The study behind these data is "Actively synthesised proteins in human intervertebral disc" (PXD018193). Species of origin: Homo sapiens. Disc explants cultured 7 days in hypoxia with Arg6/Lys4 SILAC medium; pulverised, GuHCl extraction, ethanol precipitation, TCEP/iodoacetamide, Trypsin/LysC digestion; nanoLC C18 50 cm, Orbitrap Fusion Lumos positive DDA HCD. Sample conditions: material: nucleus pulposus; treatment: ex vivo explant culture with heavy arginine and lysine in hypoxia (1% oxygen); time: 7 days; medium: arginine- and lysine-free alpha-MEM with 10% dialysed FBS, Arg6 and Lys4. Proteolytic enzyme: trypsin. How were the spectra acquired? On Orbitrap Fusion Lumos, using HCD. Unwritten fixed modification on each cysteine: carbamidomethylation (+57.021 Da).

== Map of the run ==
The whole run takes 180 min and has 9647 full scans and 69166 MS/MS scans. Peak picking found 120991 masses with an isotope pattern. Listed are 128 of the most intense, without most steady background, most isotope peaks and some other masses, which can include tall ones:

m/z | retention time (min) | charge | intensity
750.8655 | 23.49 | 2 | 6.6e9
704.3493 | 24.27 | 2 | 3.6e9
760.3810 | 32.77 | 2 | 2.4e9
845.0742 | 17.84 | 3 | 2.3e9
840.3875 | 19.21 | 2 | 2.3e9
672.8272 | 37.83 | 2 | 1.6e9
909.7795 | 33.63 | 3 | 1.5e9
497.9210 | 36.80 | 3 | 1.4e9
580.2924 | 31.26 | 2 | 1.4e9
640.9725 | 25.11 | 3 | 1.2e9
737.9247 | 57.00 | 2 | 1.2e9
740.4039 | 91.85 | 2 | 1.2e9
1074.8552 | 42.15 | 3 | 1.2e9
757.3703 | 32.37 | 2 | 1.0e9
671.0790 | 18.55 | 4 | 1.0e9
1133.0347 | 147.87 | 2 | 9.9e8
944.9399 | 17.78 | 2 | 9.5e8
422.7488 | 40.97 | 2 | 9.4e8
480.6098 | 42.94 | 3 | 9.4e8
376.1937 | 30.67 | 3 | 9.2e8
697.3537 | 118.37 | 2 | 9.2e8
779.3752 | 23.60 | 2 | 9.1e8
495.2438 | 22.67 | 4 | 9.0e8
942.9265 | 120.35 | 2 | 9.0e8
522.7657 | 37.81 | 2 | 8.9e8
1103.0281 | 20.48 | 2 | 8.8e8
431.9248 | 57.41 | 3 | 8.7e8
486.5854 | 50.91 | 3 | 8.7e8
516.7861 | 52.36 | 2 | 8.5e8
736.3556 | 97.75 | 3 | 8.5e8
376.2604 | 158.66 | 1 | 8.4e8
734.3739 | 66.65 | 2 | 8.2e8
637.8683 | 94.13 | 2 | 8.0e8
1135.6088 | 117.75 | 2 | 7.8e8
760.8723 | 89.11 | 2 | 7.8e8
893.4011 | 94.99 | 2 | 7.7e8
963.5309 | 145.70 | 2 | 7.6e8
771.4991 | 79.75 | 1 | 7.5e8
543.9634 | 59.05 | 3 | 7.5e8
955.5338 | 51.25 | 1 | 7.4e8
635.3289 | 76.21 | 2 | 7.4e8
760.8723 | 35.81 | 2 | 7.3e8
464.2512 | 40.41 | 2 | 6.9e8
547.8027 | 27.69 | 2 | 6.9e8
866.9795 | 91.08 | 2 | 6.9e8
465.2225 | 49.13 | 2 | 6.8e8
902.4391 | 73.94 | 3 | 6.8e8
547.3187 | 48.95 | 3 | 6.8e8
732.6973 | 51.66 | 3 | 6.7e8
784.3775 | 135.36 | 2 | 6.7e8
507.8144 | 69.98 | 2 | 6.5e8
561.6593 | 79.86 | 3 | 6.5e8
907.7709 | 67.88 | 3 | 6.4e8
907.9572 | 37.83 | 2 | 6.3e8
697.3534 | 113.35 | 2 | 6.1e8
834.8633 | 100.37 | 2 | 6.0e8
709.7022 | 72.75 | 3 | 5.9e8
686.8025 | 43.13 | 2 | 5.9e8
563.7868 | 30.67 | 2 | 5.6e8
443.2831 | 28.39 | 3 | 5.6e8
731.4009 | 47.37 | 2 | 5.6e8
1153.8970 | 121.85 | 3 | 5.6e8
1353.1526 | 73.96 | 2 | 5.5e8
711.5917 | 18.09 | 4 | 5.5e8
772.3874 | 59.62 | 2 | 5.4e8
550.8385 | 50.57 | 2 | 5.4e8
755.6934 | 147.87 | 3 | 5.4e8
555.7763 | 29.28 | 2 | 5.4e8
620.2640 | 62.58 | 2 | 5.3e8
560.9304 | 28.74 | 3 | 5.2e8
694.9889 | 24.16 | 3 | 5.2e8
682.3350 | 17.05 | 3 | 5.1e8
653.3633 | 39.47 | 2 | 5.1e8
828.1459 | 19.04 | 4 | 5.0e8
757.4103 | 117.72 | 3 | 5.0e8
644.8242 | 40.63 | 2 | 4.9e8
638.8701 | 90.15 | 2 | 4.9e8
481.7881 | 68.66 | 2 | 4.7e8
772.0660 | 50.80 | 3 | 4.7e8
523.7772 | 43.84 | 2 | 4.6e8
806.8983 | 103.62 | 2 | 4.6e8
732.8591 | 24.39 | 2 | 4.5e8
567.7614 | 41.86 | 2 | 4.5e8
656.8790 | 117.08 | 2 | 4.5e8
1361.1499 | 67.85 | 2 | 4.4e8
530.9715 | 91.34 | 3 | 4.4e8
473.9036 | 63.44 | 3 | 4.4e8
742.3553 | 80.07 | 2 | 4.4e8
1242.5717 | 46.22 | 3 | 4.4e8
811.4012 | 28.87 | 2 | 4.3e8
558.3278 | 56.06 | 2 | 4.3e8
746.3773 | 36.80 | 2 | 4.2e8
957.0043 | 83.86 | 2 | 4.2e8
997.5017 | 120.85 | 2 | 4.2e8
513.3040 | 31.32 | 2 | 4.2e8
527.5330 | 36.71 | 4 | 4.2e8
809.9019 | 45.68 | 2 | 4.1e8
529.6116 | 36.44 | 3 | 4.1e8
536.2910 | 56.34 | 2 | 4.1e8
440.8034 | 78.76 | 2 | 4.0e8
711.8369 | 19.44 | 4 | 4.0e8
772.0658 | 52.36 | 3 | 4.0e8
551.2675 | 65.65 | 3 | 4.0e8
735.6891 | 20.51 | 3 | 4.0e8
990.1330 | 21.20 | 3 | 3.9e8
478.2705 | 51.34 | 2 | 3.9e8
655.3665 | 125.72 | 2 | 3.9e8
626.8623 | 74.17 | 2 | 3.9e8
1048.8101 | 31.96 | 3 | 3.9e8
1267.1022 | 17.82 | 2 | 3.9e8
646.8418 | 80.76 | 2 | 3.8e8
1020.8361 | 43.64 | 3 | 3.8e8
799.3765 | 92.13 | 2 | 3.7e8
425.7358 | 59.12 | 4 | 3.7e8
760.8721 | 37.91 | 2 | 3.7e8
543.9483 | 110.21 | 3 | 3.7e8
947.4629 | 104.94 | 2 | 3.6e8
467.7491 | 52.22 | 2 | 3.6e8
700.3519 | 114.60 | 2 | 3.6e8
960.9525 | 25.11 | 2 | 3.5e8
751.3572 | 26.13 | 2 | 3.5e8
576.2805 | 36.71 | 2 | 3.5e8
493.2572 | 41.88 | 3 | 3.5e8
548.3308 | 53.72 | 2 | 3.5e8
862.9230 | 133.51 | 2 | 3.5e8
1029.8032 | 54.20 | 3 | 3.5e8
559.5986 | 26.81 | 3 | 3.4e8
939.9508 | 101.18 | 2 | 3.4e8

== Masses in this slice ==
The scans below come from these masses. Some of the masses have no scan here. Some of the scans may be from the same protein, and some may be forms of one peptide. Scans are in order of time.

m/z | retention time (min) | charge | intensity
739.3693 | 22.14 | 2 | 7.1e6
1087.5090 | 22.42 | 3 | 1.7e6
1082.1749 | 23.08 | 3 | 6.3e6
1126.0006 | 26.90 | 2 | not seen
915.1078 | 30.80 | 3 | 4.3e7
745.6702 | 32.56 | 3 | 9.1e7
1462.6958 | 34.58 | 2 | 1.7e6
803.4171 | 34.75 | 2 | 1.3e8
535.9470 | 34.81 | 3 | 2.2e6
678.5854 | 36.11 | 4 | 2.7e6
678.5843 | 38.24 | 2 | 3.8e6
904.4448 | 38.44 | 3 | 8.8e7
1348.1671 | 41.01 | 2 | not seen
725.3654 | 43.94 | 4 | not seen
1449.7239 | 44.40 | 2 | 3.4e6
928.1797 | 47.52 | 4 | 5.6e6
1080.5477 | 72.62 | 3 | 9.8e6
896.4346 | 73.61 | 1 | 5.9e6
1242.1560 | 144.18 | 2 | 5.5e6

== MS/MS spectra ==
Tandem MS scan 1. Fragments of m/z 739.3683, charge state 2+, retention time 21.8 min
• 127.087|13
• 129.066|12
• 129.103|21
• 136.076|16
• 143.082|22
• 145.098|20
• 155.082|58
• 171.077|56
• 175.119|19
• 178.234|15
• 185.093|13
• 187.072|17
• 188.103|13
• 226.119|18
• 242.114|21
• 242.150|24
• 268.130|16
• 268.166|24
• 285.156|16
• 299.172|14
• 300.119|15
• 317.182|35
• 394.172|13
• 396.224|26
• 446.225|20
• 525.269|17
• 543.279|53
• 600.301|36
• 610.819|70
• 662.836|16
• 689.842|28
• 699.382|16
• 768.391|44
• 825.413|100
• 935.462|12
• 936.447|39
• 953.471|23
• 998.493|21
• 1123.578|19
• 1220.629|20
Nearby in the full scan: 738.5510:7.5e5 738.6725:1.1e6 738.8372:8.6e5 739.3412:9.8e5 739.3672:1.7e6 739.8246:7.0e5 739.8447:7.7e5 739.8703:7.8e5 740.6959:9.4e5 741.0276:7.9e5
Match: AGEPGLQGPAGPP[+15.9949]GEK
Chance of being right: 70%
Source protein: Collagen alpha-1(II) chain (COL2A1, P02458), if the peptide is right
Fragment ions: 446.23 is y(4)+, 543.28 is y(5)+, 600.30 is y(6)+, 768.39 is y(8)+, 825.41 is y(9)+, 953.47 is y(10)+, 1123.58 is y(12)+, 1220.63 is y(13)+, 610.82 is y(13)++, 129.07 is b(2)+, 525.27 is b(6)+, 935.46 is b(11)+, 129.10 is y(1)-H2O+, 936.45 is y(10)-NH3+, 394.17 is b(5)-H2O+, 127.09 is int PG-CO, 143.08 is int P[+15.9949]G-CO, 155.08 is int PG, 171.08 is int P[+15.9949]G, 187.07 is int GE, 226.12 is int GPA, 242.15 is int LQ, 268.13 is int GPP[+15.9949], 268.17 is int PGL, 299.17 is int GLQ, 300.12 is int P[+15.9949]GE, 396.22 is int PGLQ

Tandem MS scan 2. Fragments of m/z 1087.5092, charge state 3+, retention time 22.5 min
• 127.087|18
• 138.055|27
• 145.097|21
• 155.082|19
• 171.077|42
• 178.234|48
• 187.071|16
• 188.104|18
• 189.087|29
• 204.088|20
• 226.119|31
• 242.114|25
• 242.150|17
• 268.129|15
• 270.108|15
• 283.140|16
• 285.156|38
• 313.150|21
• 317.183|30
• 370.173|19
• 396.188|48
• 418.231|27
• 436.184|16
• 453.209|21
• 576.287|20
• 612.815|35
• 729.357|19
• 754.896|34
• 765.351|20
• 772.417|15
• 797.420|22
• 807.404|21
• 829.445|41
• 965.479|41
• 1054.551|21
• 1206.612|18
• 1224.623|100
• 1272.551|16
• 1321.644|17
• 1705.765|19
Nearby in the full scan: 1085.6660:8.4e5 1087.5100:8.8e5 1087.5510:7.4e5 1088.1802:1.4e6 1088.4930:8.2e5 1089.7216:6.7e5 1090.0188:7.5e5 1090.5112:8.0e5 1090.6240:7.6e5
Match: none found

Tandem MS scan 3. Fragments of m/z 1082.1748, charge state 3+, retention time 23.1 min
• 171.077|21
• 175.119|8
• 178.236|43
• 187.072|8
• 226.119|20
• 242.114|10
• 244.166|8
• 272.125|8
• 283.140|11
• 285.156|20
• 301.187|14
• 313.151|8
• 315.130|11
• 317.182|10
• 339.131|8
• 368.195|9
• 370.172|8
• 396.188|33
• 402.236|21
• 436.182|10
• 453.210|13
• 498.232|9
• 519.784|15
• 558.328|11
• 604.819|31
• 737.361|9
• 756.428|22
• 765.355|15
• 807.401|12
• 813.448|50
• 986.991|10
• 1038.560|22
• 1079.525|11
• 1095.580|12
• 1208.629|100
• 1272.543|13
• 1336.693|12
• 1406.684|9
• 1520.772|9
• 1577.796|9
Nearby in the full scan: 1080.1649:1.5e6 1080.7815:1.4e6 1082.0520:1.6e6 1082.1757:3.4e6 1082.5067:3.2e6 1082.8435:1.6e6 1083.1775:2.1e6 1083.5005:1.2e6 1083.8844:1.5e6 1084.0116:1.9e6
Match: not identified

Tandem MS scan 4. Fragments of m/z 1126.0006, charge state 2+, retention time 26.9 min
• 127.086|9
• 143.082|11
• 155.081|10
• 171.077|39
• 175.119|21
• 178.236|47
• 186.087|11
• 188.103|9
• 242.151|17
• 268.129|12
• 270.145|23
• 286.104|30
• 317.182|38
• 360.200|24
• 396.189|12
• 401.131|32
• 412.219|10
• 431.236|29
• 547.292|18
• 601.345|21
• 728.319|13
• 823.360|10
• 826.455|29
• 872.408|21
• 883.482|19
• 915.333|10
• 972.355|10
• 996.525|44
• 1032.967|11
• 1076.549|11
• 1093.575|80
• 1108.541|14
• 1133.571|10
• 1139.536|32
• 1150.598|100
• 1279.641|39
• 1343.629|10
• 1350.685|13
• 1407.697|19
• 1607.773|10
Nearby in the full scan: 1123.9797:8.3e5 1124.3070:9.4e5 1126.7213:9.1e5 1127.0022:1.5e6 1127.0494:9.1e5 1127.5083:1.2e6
Match: GEP[+15.9949]GDDGP[+15.9949]SGAEGPP[+15.9949]GPQGLAGQR
Chance of being right: 70%
Source protein: Collagen alpha-1(II) chain (COL2A1, P02458), if the peptide is right
Fragment ions: 175.12 is y(1)+, 360.20 is y(3)+, 431.24 is y(4)+, 601.35 is y(6)+, 826.46 is y(8)+, 883.48 is y(9)+, 996.53 is y(10)+, 1093.58 is y(11)+, 1150.60 is y(12)+, 1279.64 is y(13)+, 1350.69 is y(14)+, 1407.70 is y(15)+, 1607.77 is y(17)+, 1032.97 is y(22)++, 972.36 is b(11)+, 1076.55 is y(11)-NH3+, 1133.57 is y(12)-NH3+, 127.09 is int GP-CO, 143.08 is int P[+15.9949]G-CO, 155.08 is int GP, 171.08 is int P[+15.9949]G, 186.09 is int QG, 242.15 is int GLA, 268.13 is int GPP[+15.9949], 286.10 is int P[+15.9949]GD, 396.19 is int P[+15.9949]GPQ, 401.13 is int P[+15.9949]GDD

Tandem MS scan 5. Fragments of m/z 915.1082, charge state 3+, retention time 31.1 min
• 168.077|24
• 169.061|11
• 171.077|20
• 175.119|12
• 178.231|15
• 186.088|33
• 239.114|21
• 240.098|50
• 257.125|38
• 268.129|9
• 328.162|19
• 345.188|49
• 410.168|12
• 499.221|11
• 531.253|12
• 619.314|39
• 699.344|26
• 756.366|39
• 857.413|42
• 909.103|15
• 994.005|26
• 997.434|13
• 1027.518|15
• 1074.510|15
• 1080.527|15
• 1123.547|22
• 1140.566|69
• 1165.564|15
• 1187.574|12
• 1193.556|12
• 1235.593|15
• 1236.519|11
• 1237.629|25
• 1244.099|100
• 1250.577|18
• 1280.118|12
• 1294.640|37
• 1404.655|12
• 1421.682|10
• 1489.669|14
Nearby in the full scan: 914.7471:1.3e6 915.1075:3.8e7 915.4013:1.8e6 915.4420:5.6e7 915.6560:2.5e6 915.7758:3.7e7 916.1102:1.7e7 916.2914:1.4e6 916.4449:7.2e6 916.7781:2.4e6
Match: QGAP[+15.9949]GASGDRGP[+15.9949]P[+15.9949]GPVGPP[+15.9949]GLTGPAGEP[+15.9949]GR
Chance of being right: 55%
Could also be: QGAP[+15.9949]GASGDRGPP[+15.9949]GP[+15.9949]VGPP[+15.9949]GLTGPAGEP[+15.9949]GR (confidence 20%)
Source protein: Collagen alpha-1(II) chain (COL2A1, P02458), if the peptide is right
Fragment ions for the leading candidate: 175.12 is y(1)+, 345.19 is y(3)+, 531.25 is y(5)+, 699.34 is y(7)+, 756.37 is y(8)+, 857.41 is y(9)+, 1027.52 is y(11)+, 1140.57 is y(12)+, 1237.63 is y(13)+, 619.31 is y(13)++, 1294.64 is y(14)+, 994.01 is y(21)++, 1123.55 is y(24)++, 1187.57 is y(26)++, 1244.10 is y(27)++, 186.09 is b(2)+, 257.13 is b(3)+, 328.16 is y(3)-NH3+, 1235.59 is y(27)-NH3++, 168.08 is b(2)-H2O+, 169.06 is b(2)-NH3+, 239.11 is b(3)-H2O+, 240.10 is b(3)-NH3+, 410.17 is b(5)-NH3+, 1236.52 is b(14)-NH3+, 1489.67 is b(17)-NH3+, 909.10 is precursor-H2O+++, 171.08 is int P[+15.9949]G, 268.13 is int P[+15.9949]GP

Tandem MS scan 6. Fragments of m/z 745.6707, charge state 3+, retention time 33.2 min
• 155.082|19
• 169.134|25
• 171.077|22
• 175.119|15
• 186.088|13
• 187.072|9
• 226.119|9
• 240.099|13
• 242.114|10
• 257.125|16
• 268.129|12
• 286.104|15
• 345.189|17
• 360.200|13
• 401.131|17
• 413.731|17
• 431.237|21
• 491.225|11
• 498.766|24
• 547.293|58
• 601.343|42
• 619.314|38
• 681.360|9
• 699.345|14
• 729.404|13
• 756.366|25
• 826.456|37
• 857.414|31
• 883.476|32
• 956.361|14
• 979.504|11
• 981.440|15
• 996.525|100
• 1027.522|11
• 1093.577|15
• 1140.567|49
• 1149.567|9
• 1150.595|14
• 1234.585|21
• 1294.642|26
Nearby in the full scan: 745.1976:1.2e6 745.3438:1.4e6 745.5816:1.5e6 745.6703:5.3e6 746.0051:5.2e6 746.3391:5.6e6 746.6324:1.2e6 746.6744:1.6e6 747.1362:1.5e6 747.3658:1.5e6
Match: GEP[+15.9949]GDDGPSGAEGPP[+15.9949]GPQGLAGQR
Chance of being right: 70%
Source protein: Collagen alpha-1(II) chain (COL2A1, P02458), if the peptide is right
Fragment ions: 175.12 is y(1)+, 360.20 is y(3)+, 431.24 is y(4)+, 601.34 is y(6)+, 729.40 is y(7)+, 826.46 is y(8)+, 413.73 is y(8)++, 883.48 is y(9)+, 996.53 is y(10)+, 498.77 is y(10)++, 1093.58 is y(11)+, 547.29 is y(11)++, 1150.60 is y(12)+, 187.07 is b(2)+, 956.36 is b(11)+, 979.50 is y(10)-NH3+, 155.08 is int GP, 171.08 is int P[+15.9949]G, 186.09 is int QG, 226.12 is int PQ, 242.11 is int GPS, 257.13 is int AGQ, 268.13 is int GPP[+15.9949], 286.10 is int P[+15.9949]GD, 401.13 is int P[+15.9949]GDD

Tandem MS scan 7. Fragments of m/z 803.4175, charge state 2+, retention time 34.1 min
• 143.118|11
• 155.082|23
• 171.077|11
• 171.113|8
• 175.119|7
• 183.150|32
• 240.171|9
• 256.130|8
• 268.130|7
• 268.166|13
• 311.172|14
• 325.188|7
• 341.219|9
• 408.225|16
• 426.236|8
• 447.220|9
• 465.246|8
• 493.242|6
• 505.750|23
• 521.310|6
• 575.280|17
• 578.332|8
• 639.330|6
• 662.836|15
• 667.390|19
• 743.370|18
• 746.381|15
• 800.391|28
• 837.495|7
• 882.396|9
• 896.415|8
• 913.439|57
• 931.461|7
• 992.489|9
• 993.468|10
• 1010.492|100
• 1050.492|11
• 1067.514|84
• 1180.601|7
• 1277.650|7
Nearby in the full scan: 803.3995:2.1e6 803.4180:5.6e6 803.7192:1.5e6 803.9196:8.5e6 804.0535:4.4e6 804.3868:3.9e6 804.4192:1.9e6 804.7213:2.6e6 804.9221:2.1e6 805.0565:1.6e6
Match: GLTGPIGPP[+15.9949]GPAGANGEK
Chance of being right: 90%
Source protein: Collagen alpha-1(II) chain (COL2A1, P02458)
Fragment ions: 447.22 is y(4)+, 575.28 is y(6)+, 743.37 is y(8)+, 800.39 is y(9)+, 913.44 is y(10)+, 1010.49 is y(11)+, 505.75 is y(11)++, 1067.51 is y(12)+, 1180.60 is y(13)+, 1277.65 is y(14)+, 639.33 is y(14)++, 171.11 is b(2)+, 426.24 is b(5)+, 896.42 is y(10)-NH3+, 992.49 is y(11)-H2O+, 993.47 is y(11)-NH3+, 1050.49 is y(12)-NH3+, 311.17 is b(4)-H2O+, 408.23 is b(5)-H2O+, 521.31 is b(6)-H2O+, 578.33 is b(7)-H2O+, 143.12 is a(2)+, 155.08 is int GP, 171.08 is int P[+15.9949]G, 256.13 is int TGP, 268.13 is int GPP[+15.9949], 268.17 is int GPI, 325.19 is int GPIG, 493.24 is int PP[+15.9949]GPAG

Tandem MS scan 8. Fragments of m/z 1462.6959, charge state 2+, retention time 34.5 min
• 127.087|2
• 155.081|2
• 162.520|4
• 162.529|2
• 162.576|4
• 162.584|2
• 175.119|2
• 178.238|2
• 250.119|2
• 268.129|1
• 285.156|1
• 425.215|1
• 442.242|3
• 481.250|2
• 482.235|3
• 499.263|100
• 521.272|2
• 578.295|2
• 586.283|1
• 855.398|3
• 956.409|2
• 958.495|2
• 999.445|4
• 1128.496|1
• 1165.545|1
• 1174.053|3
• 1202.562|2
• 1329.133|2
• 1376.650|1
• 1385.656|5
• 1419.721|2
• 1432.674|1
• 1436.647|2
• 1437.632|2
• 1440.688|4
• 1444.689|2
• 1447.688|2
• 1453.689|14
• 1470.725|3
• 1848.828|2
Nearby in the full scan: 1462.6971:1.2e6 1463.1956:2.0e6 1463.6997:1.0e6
Match: GPP[+15.9949]GPVGPP[+15.9949]GLTGPAGEP[+15.9949]GREGSP[+15.9949]GADGPP[+15.9949]GR
Chance of being right: 35%
Source protein: Collagen alpha-1(II) chain (COL2A1, P02458), if the peptide is right
Fragment ions: 175.12 is y(1)+, 442.24 is y(4)+, 499.26 is y(5)+, 855.40 is y(9)+, 999.45 is y(11)+, 1128.50 is y(12)+, 1174.05 is y(25)++, 1202.56 is y(26)++, 1329.13 is y(29)++, 1385.66 is y(30)++, 155.08 is b(2)+, 268.13 is b(3)+, 521.27 is b(6)+, 578.30 is b(7)+, 958.50 is b(11)+, 1470.73 is b(17)+, 425.22 is y(4)-NH3+, 482.24 is y(5)-NH3+, 1436.65 is y(15)-H2O+, 1437.63 is y(15)-NH3+, 1848.83 is y(20)-NH3+, 1165.55 is y(25)-NH3++, 1376.65 is y(30)-H2O++, 250.12 is b(3)-H2O+, 127.09 is a(2)+, 1453.69 is precursor-H2O++

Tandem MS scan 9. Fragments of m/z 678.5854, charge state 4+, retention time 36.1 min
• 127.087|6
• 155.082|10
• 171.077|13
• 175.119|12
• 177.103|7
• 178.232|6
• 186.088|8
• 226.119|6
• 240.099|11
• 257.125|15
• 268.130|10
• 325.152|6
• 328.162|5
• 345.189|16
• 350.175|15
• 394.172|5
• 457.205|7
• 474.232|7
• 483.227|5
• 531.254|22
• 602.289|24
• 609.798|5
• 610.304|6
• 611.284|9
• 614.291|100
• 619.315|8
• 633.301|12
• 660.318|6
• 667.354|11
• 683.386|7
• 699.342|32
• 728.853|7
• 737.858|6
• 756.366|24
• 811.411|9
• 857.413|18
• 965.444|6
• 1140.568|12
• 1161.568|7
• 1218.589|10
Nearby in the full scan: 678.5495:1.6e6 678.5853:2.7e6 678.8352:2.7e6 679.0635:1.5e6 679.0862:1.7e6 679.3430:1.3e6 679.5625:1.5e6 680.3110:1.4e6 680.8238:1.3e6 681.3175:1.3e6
Match: QGAPGASGDRGPP[+15.9949]GPVGPP[+15.9949]GLTGPAGEP[+15.9949]GR
Chance of being right: 30%
Source protein: Collagen alpha-1(II) chain (COL2A1, P02458), if the peptide is right
Fragment ions: 175.12 is y(1)+, 345.19 is y(3)+, 474.23 is y(4)+, 531.25 is y(5)+, 602.29 is y(6)+, 699.34 is y(7)+, 350.18 is y(7)++, 756.37 is y(8)+, 857.41 is y(9)+, 1140.57 is y(12)+, 619.32 is y(13)++, 186.09 is b(2)+, 257.13 is b(3)+, 611.28 is b(14)++, 737.86 is b(17)++, 328.16 is y(3)-NH3+, 457.21 is y(4)-NH3+, 610.30 is y(13)-H2O++, 240.10 is b(3)-NH3+, 394.17 is b(5)-NH3+, 728.85 is b(17)-H2O++, 127.09 is int PG-CO, 155.08 is int PG, 171.08 is int P[+15.9949]G, 226.12 is int GAP, 268.13 is int GPP[+15.9949], 325.15 is int GPP[+15.9949]G

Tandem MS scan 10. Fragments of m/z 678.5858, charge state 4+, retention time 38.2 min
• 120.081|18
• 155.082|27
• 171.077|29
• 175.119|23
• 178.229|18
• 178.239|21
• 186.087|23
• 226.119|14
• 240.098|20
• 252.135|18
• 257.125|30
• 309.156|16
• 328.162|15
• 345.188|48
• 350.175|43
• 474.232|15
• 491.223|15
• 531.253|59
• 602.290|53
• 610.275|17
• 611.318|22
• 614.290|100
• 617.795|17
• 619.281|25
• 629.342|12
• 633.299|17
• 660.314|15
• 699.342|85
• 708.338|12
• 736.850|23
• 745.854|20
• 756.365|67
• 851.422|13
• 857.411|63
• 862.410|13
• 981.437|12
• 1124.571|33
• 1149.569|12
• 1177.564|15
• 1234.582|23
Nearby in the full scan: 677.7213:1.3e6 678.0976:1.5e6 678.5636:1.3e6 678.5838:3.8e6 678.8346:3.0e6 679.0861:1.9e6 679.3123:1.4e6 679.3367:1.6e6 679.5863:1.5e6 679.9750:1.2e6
Match: QGAP[+15.9949]GASGDRGPP[+15.9949]GPVGPPGLTGPAGEP[+15.9949]GR
Chance of being right: 35%
Source protein: Collagen alpha-1(II) chain (COL2A1, P02458), if the peptide is right
Fragment ions: 175.12 is y(1)+, 345.19 is y(3)+, 474.23 is y(4)+, 531.25 is y(5)+, 602.29 is y(6)+, 699.34 is y(7)+, 350.18 is y(7)++, 756.37 is y(8)+, 857.41 is y(9)+, 1124.57 is y(12)+, 611.32 is y(13)++, 186.09 is b(2)+, 257.13 is b(3)+, 619.28 is b(14)++, 745.85 is b(17)++, 328.16 is y(3)-NH3+, 240.10 is b(3)-NH3+, 610.28 is b(14)-H2O++, 708.34 is b(16)-H2O++, 736.85 is b(17)-H2O++, 862.41 is b(20)-H2O++, 155.08 is int GP, 171.08 is int P[+15.9949]G, 226.12 is int GPA, 252.14 is int GPP, 309.16 is int GPPG

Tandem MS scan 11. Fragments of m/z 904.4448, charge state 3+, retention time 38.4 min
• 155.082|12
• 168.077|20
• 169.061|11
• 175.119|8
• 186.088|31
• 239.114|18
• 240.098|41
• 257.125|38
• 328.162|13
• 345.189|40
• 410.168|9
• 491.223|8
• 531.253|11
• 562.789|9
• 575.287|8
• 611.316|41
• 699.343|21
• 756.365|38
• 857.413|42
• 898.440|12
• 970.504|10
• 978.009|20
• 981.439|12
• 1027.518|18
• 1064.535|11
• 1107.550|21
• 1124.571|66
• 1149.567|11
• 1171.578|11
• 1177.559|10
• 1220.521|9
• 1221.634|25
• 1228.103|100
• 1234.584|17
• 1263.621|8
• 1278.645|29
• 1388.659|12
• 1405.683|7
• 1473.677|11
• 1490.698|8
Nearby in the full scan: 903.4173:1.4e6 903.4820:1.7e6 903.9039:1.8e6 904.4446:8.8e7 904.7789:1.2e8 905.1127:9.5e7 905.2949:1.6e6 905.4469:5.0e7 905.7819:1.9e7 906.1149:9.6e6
Match: QGAP[+15.9949]GASGDRGPP[+15.9949]GPVGPPGLTGPAGEP[+15.9949]GR
Chance of being right: 65%
Source protein: Collagen alpha-1(II) chain (COL2A1, P02458), if the peptide is right
Fragment ions: 175.12 is y(1)+, 345.19 is y(3)+, 531.25 is y(5)+, 699.34 is y(7)+, 756.37 is y(8)+, 857.41 is y(9)+, 970.50 is y(10)+, 1027.52 is y(11)+, 1124.57 is y(12)+, 562.79 is y(12)++, 1221.63 is y(13)+, 611.32 is y(13)++, 1278.65 is y(14)+, 978.01 is y(21)++, 1107.55 is y(24)++, 1171.58 is y(26)++, 1228.10 is y(27)++, 1263.62 is y(28)++, 186.09 is b(2)+, 257.13 is b(3)+, 1490.70 is b(17)+, 328.16 is y(3)-NH3+, 168.08 is b(2)-H2O+, 169.06 is b(2)-NH3+, 239.11 is b(3)-H2O+, 240.10 is b(3)-NH3+, 410.17 is b(5)-NH3+, 1220.52 is b(14)-NH3+, 1473.68 is b(17)-NH3+, 898.44 is precursor-H2O+++, 155.08 is int GP

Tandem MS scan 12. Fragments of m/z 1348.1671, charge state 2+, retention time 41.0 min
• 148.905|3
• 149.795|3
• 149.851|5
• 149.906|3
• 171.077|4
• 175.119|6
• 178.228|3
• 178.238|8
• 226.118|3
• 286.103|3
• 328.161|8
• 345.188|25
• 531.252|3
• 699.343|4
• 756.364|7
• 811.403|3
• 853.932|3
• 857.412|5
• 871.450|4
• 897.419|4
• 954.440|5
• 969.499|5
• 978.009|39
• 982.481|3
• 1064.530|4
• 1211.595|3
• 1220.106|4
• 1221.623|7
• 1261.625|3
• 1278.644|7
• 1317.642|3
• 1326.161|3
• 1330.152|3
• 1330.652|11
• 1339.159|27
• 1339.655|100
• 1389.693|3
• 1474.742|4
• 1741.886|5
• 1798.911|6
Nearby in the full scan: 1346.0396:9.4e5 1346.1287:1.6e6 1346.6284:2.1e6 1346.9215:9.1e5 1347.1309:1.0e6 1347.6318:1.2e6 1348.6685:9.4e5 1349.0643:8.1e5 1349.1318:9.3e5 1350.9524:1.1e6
Match: QGAPGASGDRGPP[+15.9949]GPVGPPGLTGPAGEP[+15.9949]GR
Chance of being right: 35%
Source protein: Collagen alpha-1(II) chain (COL2A1, P02458), if the peptide is right
Fragment ions: 175.12 is y(1)+, 345.19 is y(3)+, 531.25 is y(5)+, 699.34 is y(7)+, 756.36 is y(8)+, 857.41 is y(9)+, 1221.62 is y(13)+, 1278.64 is y(14)+, 1741.89 is y(19)+, 871.45 is y(19)++, 1798.91 is y(20)+, 978.01 is y(21)++, 1220.11 is y(27)++, 897.42 is b(10)+, 954.44 is b(11)+, 328.16 is y(3)-NH3+, 1261.63 is y(14)-NH3+, 969.50 is y(21)-NH3++, 1211.60 is y(27)-NH3++, 1339.16 is precursor-H2O++, 1339.66 is precursor-NH3++, 171.08 is int P[+15.9949]G, 226.12 is int GAP

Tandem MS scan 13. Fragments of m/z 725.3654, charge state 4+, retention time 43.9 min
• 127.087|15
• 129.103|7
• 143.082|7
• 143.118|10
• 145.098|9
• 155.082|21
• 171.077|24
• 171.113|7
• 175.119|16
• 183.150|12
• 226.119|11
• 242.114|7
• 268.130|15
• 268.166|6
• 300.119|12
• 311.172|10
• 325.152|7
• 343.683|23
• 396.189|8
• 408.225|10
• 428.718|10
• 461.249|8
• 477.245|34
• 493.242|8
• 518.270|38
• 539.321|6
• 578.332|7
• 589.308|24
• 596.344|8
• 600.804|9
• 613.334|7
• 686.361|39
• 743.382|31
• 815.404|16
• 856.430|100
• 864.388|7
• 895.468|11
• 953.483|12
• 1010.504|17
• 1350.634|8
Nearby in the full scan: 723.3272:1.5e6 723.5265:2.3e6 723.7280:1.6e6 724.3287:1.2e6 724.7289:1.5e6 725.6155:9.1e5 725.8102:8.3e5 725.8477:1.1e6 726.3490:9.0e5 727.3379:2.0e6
Match: GLTGPIGPP[+15.9949]GP[+15.9949]AGANGEKGEVGPP[+15.9949]GPAGSAGAR
Chance of being right: 15%
Could also be: GLTGPIGP[+15.9949]P[+15.9949]GPAGANGEKGEVGPP[+15.9949]GPAGSAGAR (confidence 15%)
Source protein: Collagen alpha-1(II) chain (COL2A1, P02458), if the peptide is right
Fragment ions for the leading candidate: 175.12 is y(1)+, 461.25 is y(5)+, 518.27 is y(6)+, 589.31 is y(7)+, 686.36 is y(8)+, 343.68 is y(8)++, 743.38 is y(9)+, 856.43 is y(10)+, 428.72 is y(10)++, 953.48 is y(11)+, 477.25 is y(11)++, 1010.50 is y(12)+, 171.11 is b(2)+, 539.32 is b(6)+, 596.34 is b(7)+, 311.17 is b(4)-H2O+, 408.23 is b(5)-H2O+, 578.33 is b(7)-H2O+, 143.12 is a(2)+, 127.09 is int GP-CO, 143.08 is int P[+15.9949]G-CO, 155.08 is int GP, 171.08 is int P[+15.9949]G, 226.12 is int GPA, 242.11 is int GP[+15.9949]A, 268.13 is int GPP[+15.9949], 268.17 is int GPI, 325.15 is int GPP[+15.9949]G, 396.19 is int P[+15.9949]GPAG, 493.24 is int PP[+15.9949]GPAG

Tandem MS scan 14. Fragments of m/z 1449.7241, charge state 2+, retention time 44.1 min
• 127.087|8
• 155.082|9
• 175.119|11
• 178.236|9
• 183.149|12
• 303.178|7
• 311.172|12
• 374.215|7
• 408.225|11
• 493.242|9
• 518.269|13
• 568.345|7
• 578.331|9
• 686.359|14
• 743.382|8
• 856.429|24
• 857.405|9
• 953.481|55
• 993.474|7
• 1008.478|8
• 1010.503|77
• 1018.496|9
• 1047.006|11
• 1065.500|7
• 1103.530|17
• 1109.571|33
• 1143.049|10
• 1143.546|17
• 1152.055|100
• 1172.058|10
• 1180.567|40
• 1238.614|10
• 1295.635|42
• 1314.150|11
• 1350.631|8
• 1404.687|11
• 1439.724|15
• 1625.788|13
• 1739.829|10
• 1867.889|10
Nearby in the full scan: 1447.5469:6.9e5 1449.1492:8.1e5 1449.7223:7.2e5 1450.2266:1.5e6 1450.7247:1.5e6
Match: not identified

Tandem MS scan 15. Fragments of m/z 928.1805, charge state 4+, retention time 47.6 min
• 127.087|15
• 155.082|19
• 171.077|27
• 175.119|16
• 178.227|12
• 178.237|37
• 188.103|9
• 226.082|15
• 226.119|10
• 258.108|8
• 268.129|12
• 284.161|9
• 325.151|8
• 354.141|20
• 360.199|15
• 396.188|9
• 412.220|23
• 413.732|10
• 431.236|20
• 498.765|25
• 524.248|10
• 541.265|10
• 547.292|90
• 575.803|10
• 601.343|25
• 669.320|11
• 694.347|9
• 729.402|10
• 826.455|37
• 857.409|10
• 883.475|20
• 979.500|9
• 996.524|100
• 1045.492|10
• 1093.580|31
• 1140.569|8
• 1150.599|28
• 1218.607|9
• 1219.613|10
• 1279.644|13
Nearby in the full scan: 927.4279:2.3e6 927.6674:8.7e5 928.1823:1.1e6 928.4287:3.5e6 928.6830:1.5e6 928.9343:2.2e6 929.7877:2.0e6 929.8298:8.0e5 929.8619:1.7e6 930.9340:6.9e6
Match: AGEP[+15.9949]GLQGPAGPP[+15.9949]GEKGEP[+15.9949]GDDGPSGAEGPP[+15.9949]GPQGLAGQR
Chance of being right: 30%
Source protein: Collagen alpha-1(II) chain (COL2A1, P02458), if the peptide is right
Fragment ions: 175.12 is y(1)+, 360.20 is y(3)+, 431.24 is y(4)+, 601.34 is y(6)+, 729.40 is y(7)+, 826.46 is y(8)+, 413.73 is y(8)++, 883.48 is y(9)+, 996.52 is y(10)+, 498.77 is y(10)++, 1093.58 is y(11)+, 547.29 is y(11)++, 1150.60 is y(12)+, 575.80 is y(12)++, 1279.64 is y(13)+, 258.11 is b(3)+, 541.27 is b(6)+, 669.32 is b(7)+, 979.50 is y(10)-NH3+, 127.09 is int GP-CO, 155.08 is int GP, 171.08 is int P[+15.9949]G, 226.12 is int PQ, 268.13 is int GPP[+15.9949], 284.16 is int P[+15.9949]GL, 325.15 is int GPP[+15.9949]G, 396.19 is int P[+15.9949]GPQ, 412.22 is int P[+15.9949]GLQ

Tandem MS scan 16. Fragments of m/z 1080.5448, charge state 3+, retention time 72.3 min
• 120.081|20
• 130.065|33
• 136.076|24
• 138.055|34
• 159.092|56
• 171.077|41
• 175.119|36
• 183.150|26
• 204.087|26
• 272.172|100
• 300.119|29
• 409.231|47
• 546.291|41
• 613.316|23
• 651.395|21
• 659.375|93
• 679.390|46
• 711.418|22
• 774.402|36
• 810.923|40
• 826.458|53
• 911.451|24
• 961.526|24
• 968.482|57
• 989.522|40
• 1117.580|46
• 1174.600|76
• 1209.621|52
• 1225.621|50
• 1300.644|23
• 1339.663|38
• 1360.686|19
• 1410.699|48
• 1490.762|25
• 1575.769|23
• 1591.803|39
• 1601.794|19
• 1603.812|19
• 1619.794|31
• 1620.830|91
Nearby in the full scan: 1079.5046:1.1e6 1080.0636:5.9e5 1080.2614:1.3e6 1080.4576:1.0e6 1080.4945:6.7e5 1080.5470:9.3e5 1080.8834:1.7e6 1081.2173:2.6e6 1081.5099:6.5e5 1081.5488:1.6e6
Match: GLPGTPGTDGPKGASGPAGPPGAQGPP[+15.9949]GLQGMPGER at M+3
Chance of being right: 20%
Could also be: GLPGTPGTDGPKGASGPAGPPGAQGPPGLQGMP[+15.9949]GER at M+3 (confidence 20%)
Source protein: Collagen alpha-1(II) chain (COL2A1, P02458), if the peptide is right
Fragment ions for the leading candidate: 175.12 is y(1)+, 1339.66 is y(13)+, 1410.70 is y(14)+, 1575.77 is b(19)+, 1117.58 is b(13)-H2O+

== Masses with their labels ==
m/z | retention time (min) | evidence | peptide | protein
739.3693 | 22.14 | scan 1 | AGEPGLQGPAGPP[+15.9949]GEK (uncertain) | COL2A1, if the peptide is right
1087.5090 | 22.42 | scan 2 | unknown | -
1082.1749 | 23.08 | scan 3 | unknown | -
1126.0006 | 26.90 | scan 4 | GEP[+15.9949]GDDGP[+15.9949]SGAEGPP[+15.9949]GPQGLAGQR (uncertain) | COL2A1, if the peptide is right
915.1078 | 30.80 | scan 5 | QGAP[+15.9949]GASGDRGP[+15.9949]P[+15.9949]GPVGPP[+15.9949]GLTGPAGEP[+15.9949]GR (uncertain) | COL2A1, if the peptide is right
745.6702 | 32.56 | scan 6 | GEP[+15.9949]GDDGPSGAEGPP[+15.9949]GPQGLAGQR (uncertain) | COL2A1, if the peptide is right
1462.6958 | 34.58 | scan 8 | GPP[+15.9949]GPVGPP[+15.9949]GLTGPAGEP[+15.9949]GREGSP[+15.9949]GADGPP[+15.9949]GR (only a guess) | COL2A1, if the peptide is right
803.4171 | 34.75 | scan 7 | GLTGPIGPP[+15.9949]GPAGANGEK | COL2A1
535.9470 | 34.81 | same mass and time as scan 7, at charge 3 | GLTGPIGPP[+15.9949]GPAGANGEK | COL2A1
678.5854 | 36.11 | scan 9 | QGAPGASGDRGPP[+15.9949]GPVGPP[+15.9949]GLTGPAGEP[+15.9949]GR (only a guess) | COL2A1, if the peptide is right
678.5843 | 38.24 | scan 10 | QGAP[+15.9949]GASGDRGPP[+15.9949]GPVGPPGLTGPAGEP[+15.9949]GR (only a guess) | COL2A1, if the peptide is right
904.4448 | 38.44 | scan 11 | QGAP[+15.9949]GASGDRGPP[+15.9949]GPVGPPGLTGPAGEP[+15.9949]GR (uncertain) | COL2A1, if the peptide is right
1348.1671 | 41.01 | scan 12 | QGAPGASGDRGPP[+15.9949]GPVGPPGLTGPAGEP[+15.9949]GR (only a guess) | COL2A1, if the peptide is right
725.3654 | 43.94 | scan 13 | GLTGPIGPP[+15.9949]GP[+15.9949]AGANGEKGEVGPP[+15.9949]GPAGSAGAR (only a guess) | COL2A1, if the peptide is right
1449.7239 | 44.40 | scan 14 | unknown | -
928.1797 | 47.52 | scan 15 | AGEP[+15.9949]GLQGPAGPP[+15.9949]GEKGEP[+15.9949]GDDGPSGAEGPP[+15.9949]GPQGLAGQR (only a guess) | COL2A1, if the peptide is right
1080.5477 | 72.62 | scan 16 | GLPGTPGTDGPKGASGPAGPPGAQGPP[+15.9949]GLQGMPGER at M+3 (only a guess) | COL2A1, if the peptide is right
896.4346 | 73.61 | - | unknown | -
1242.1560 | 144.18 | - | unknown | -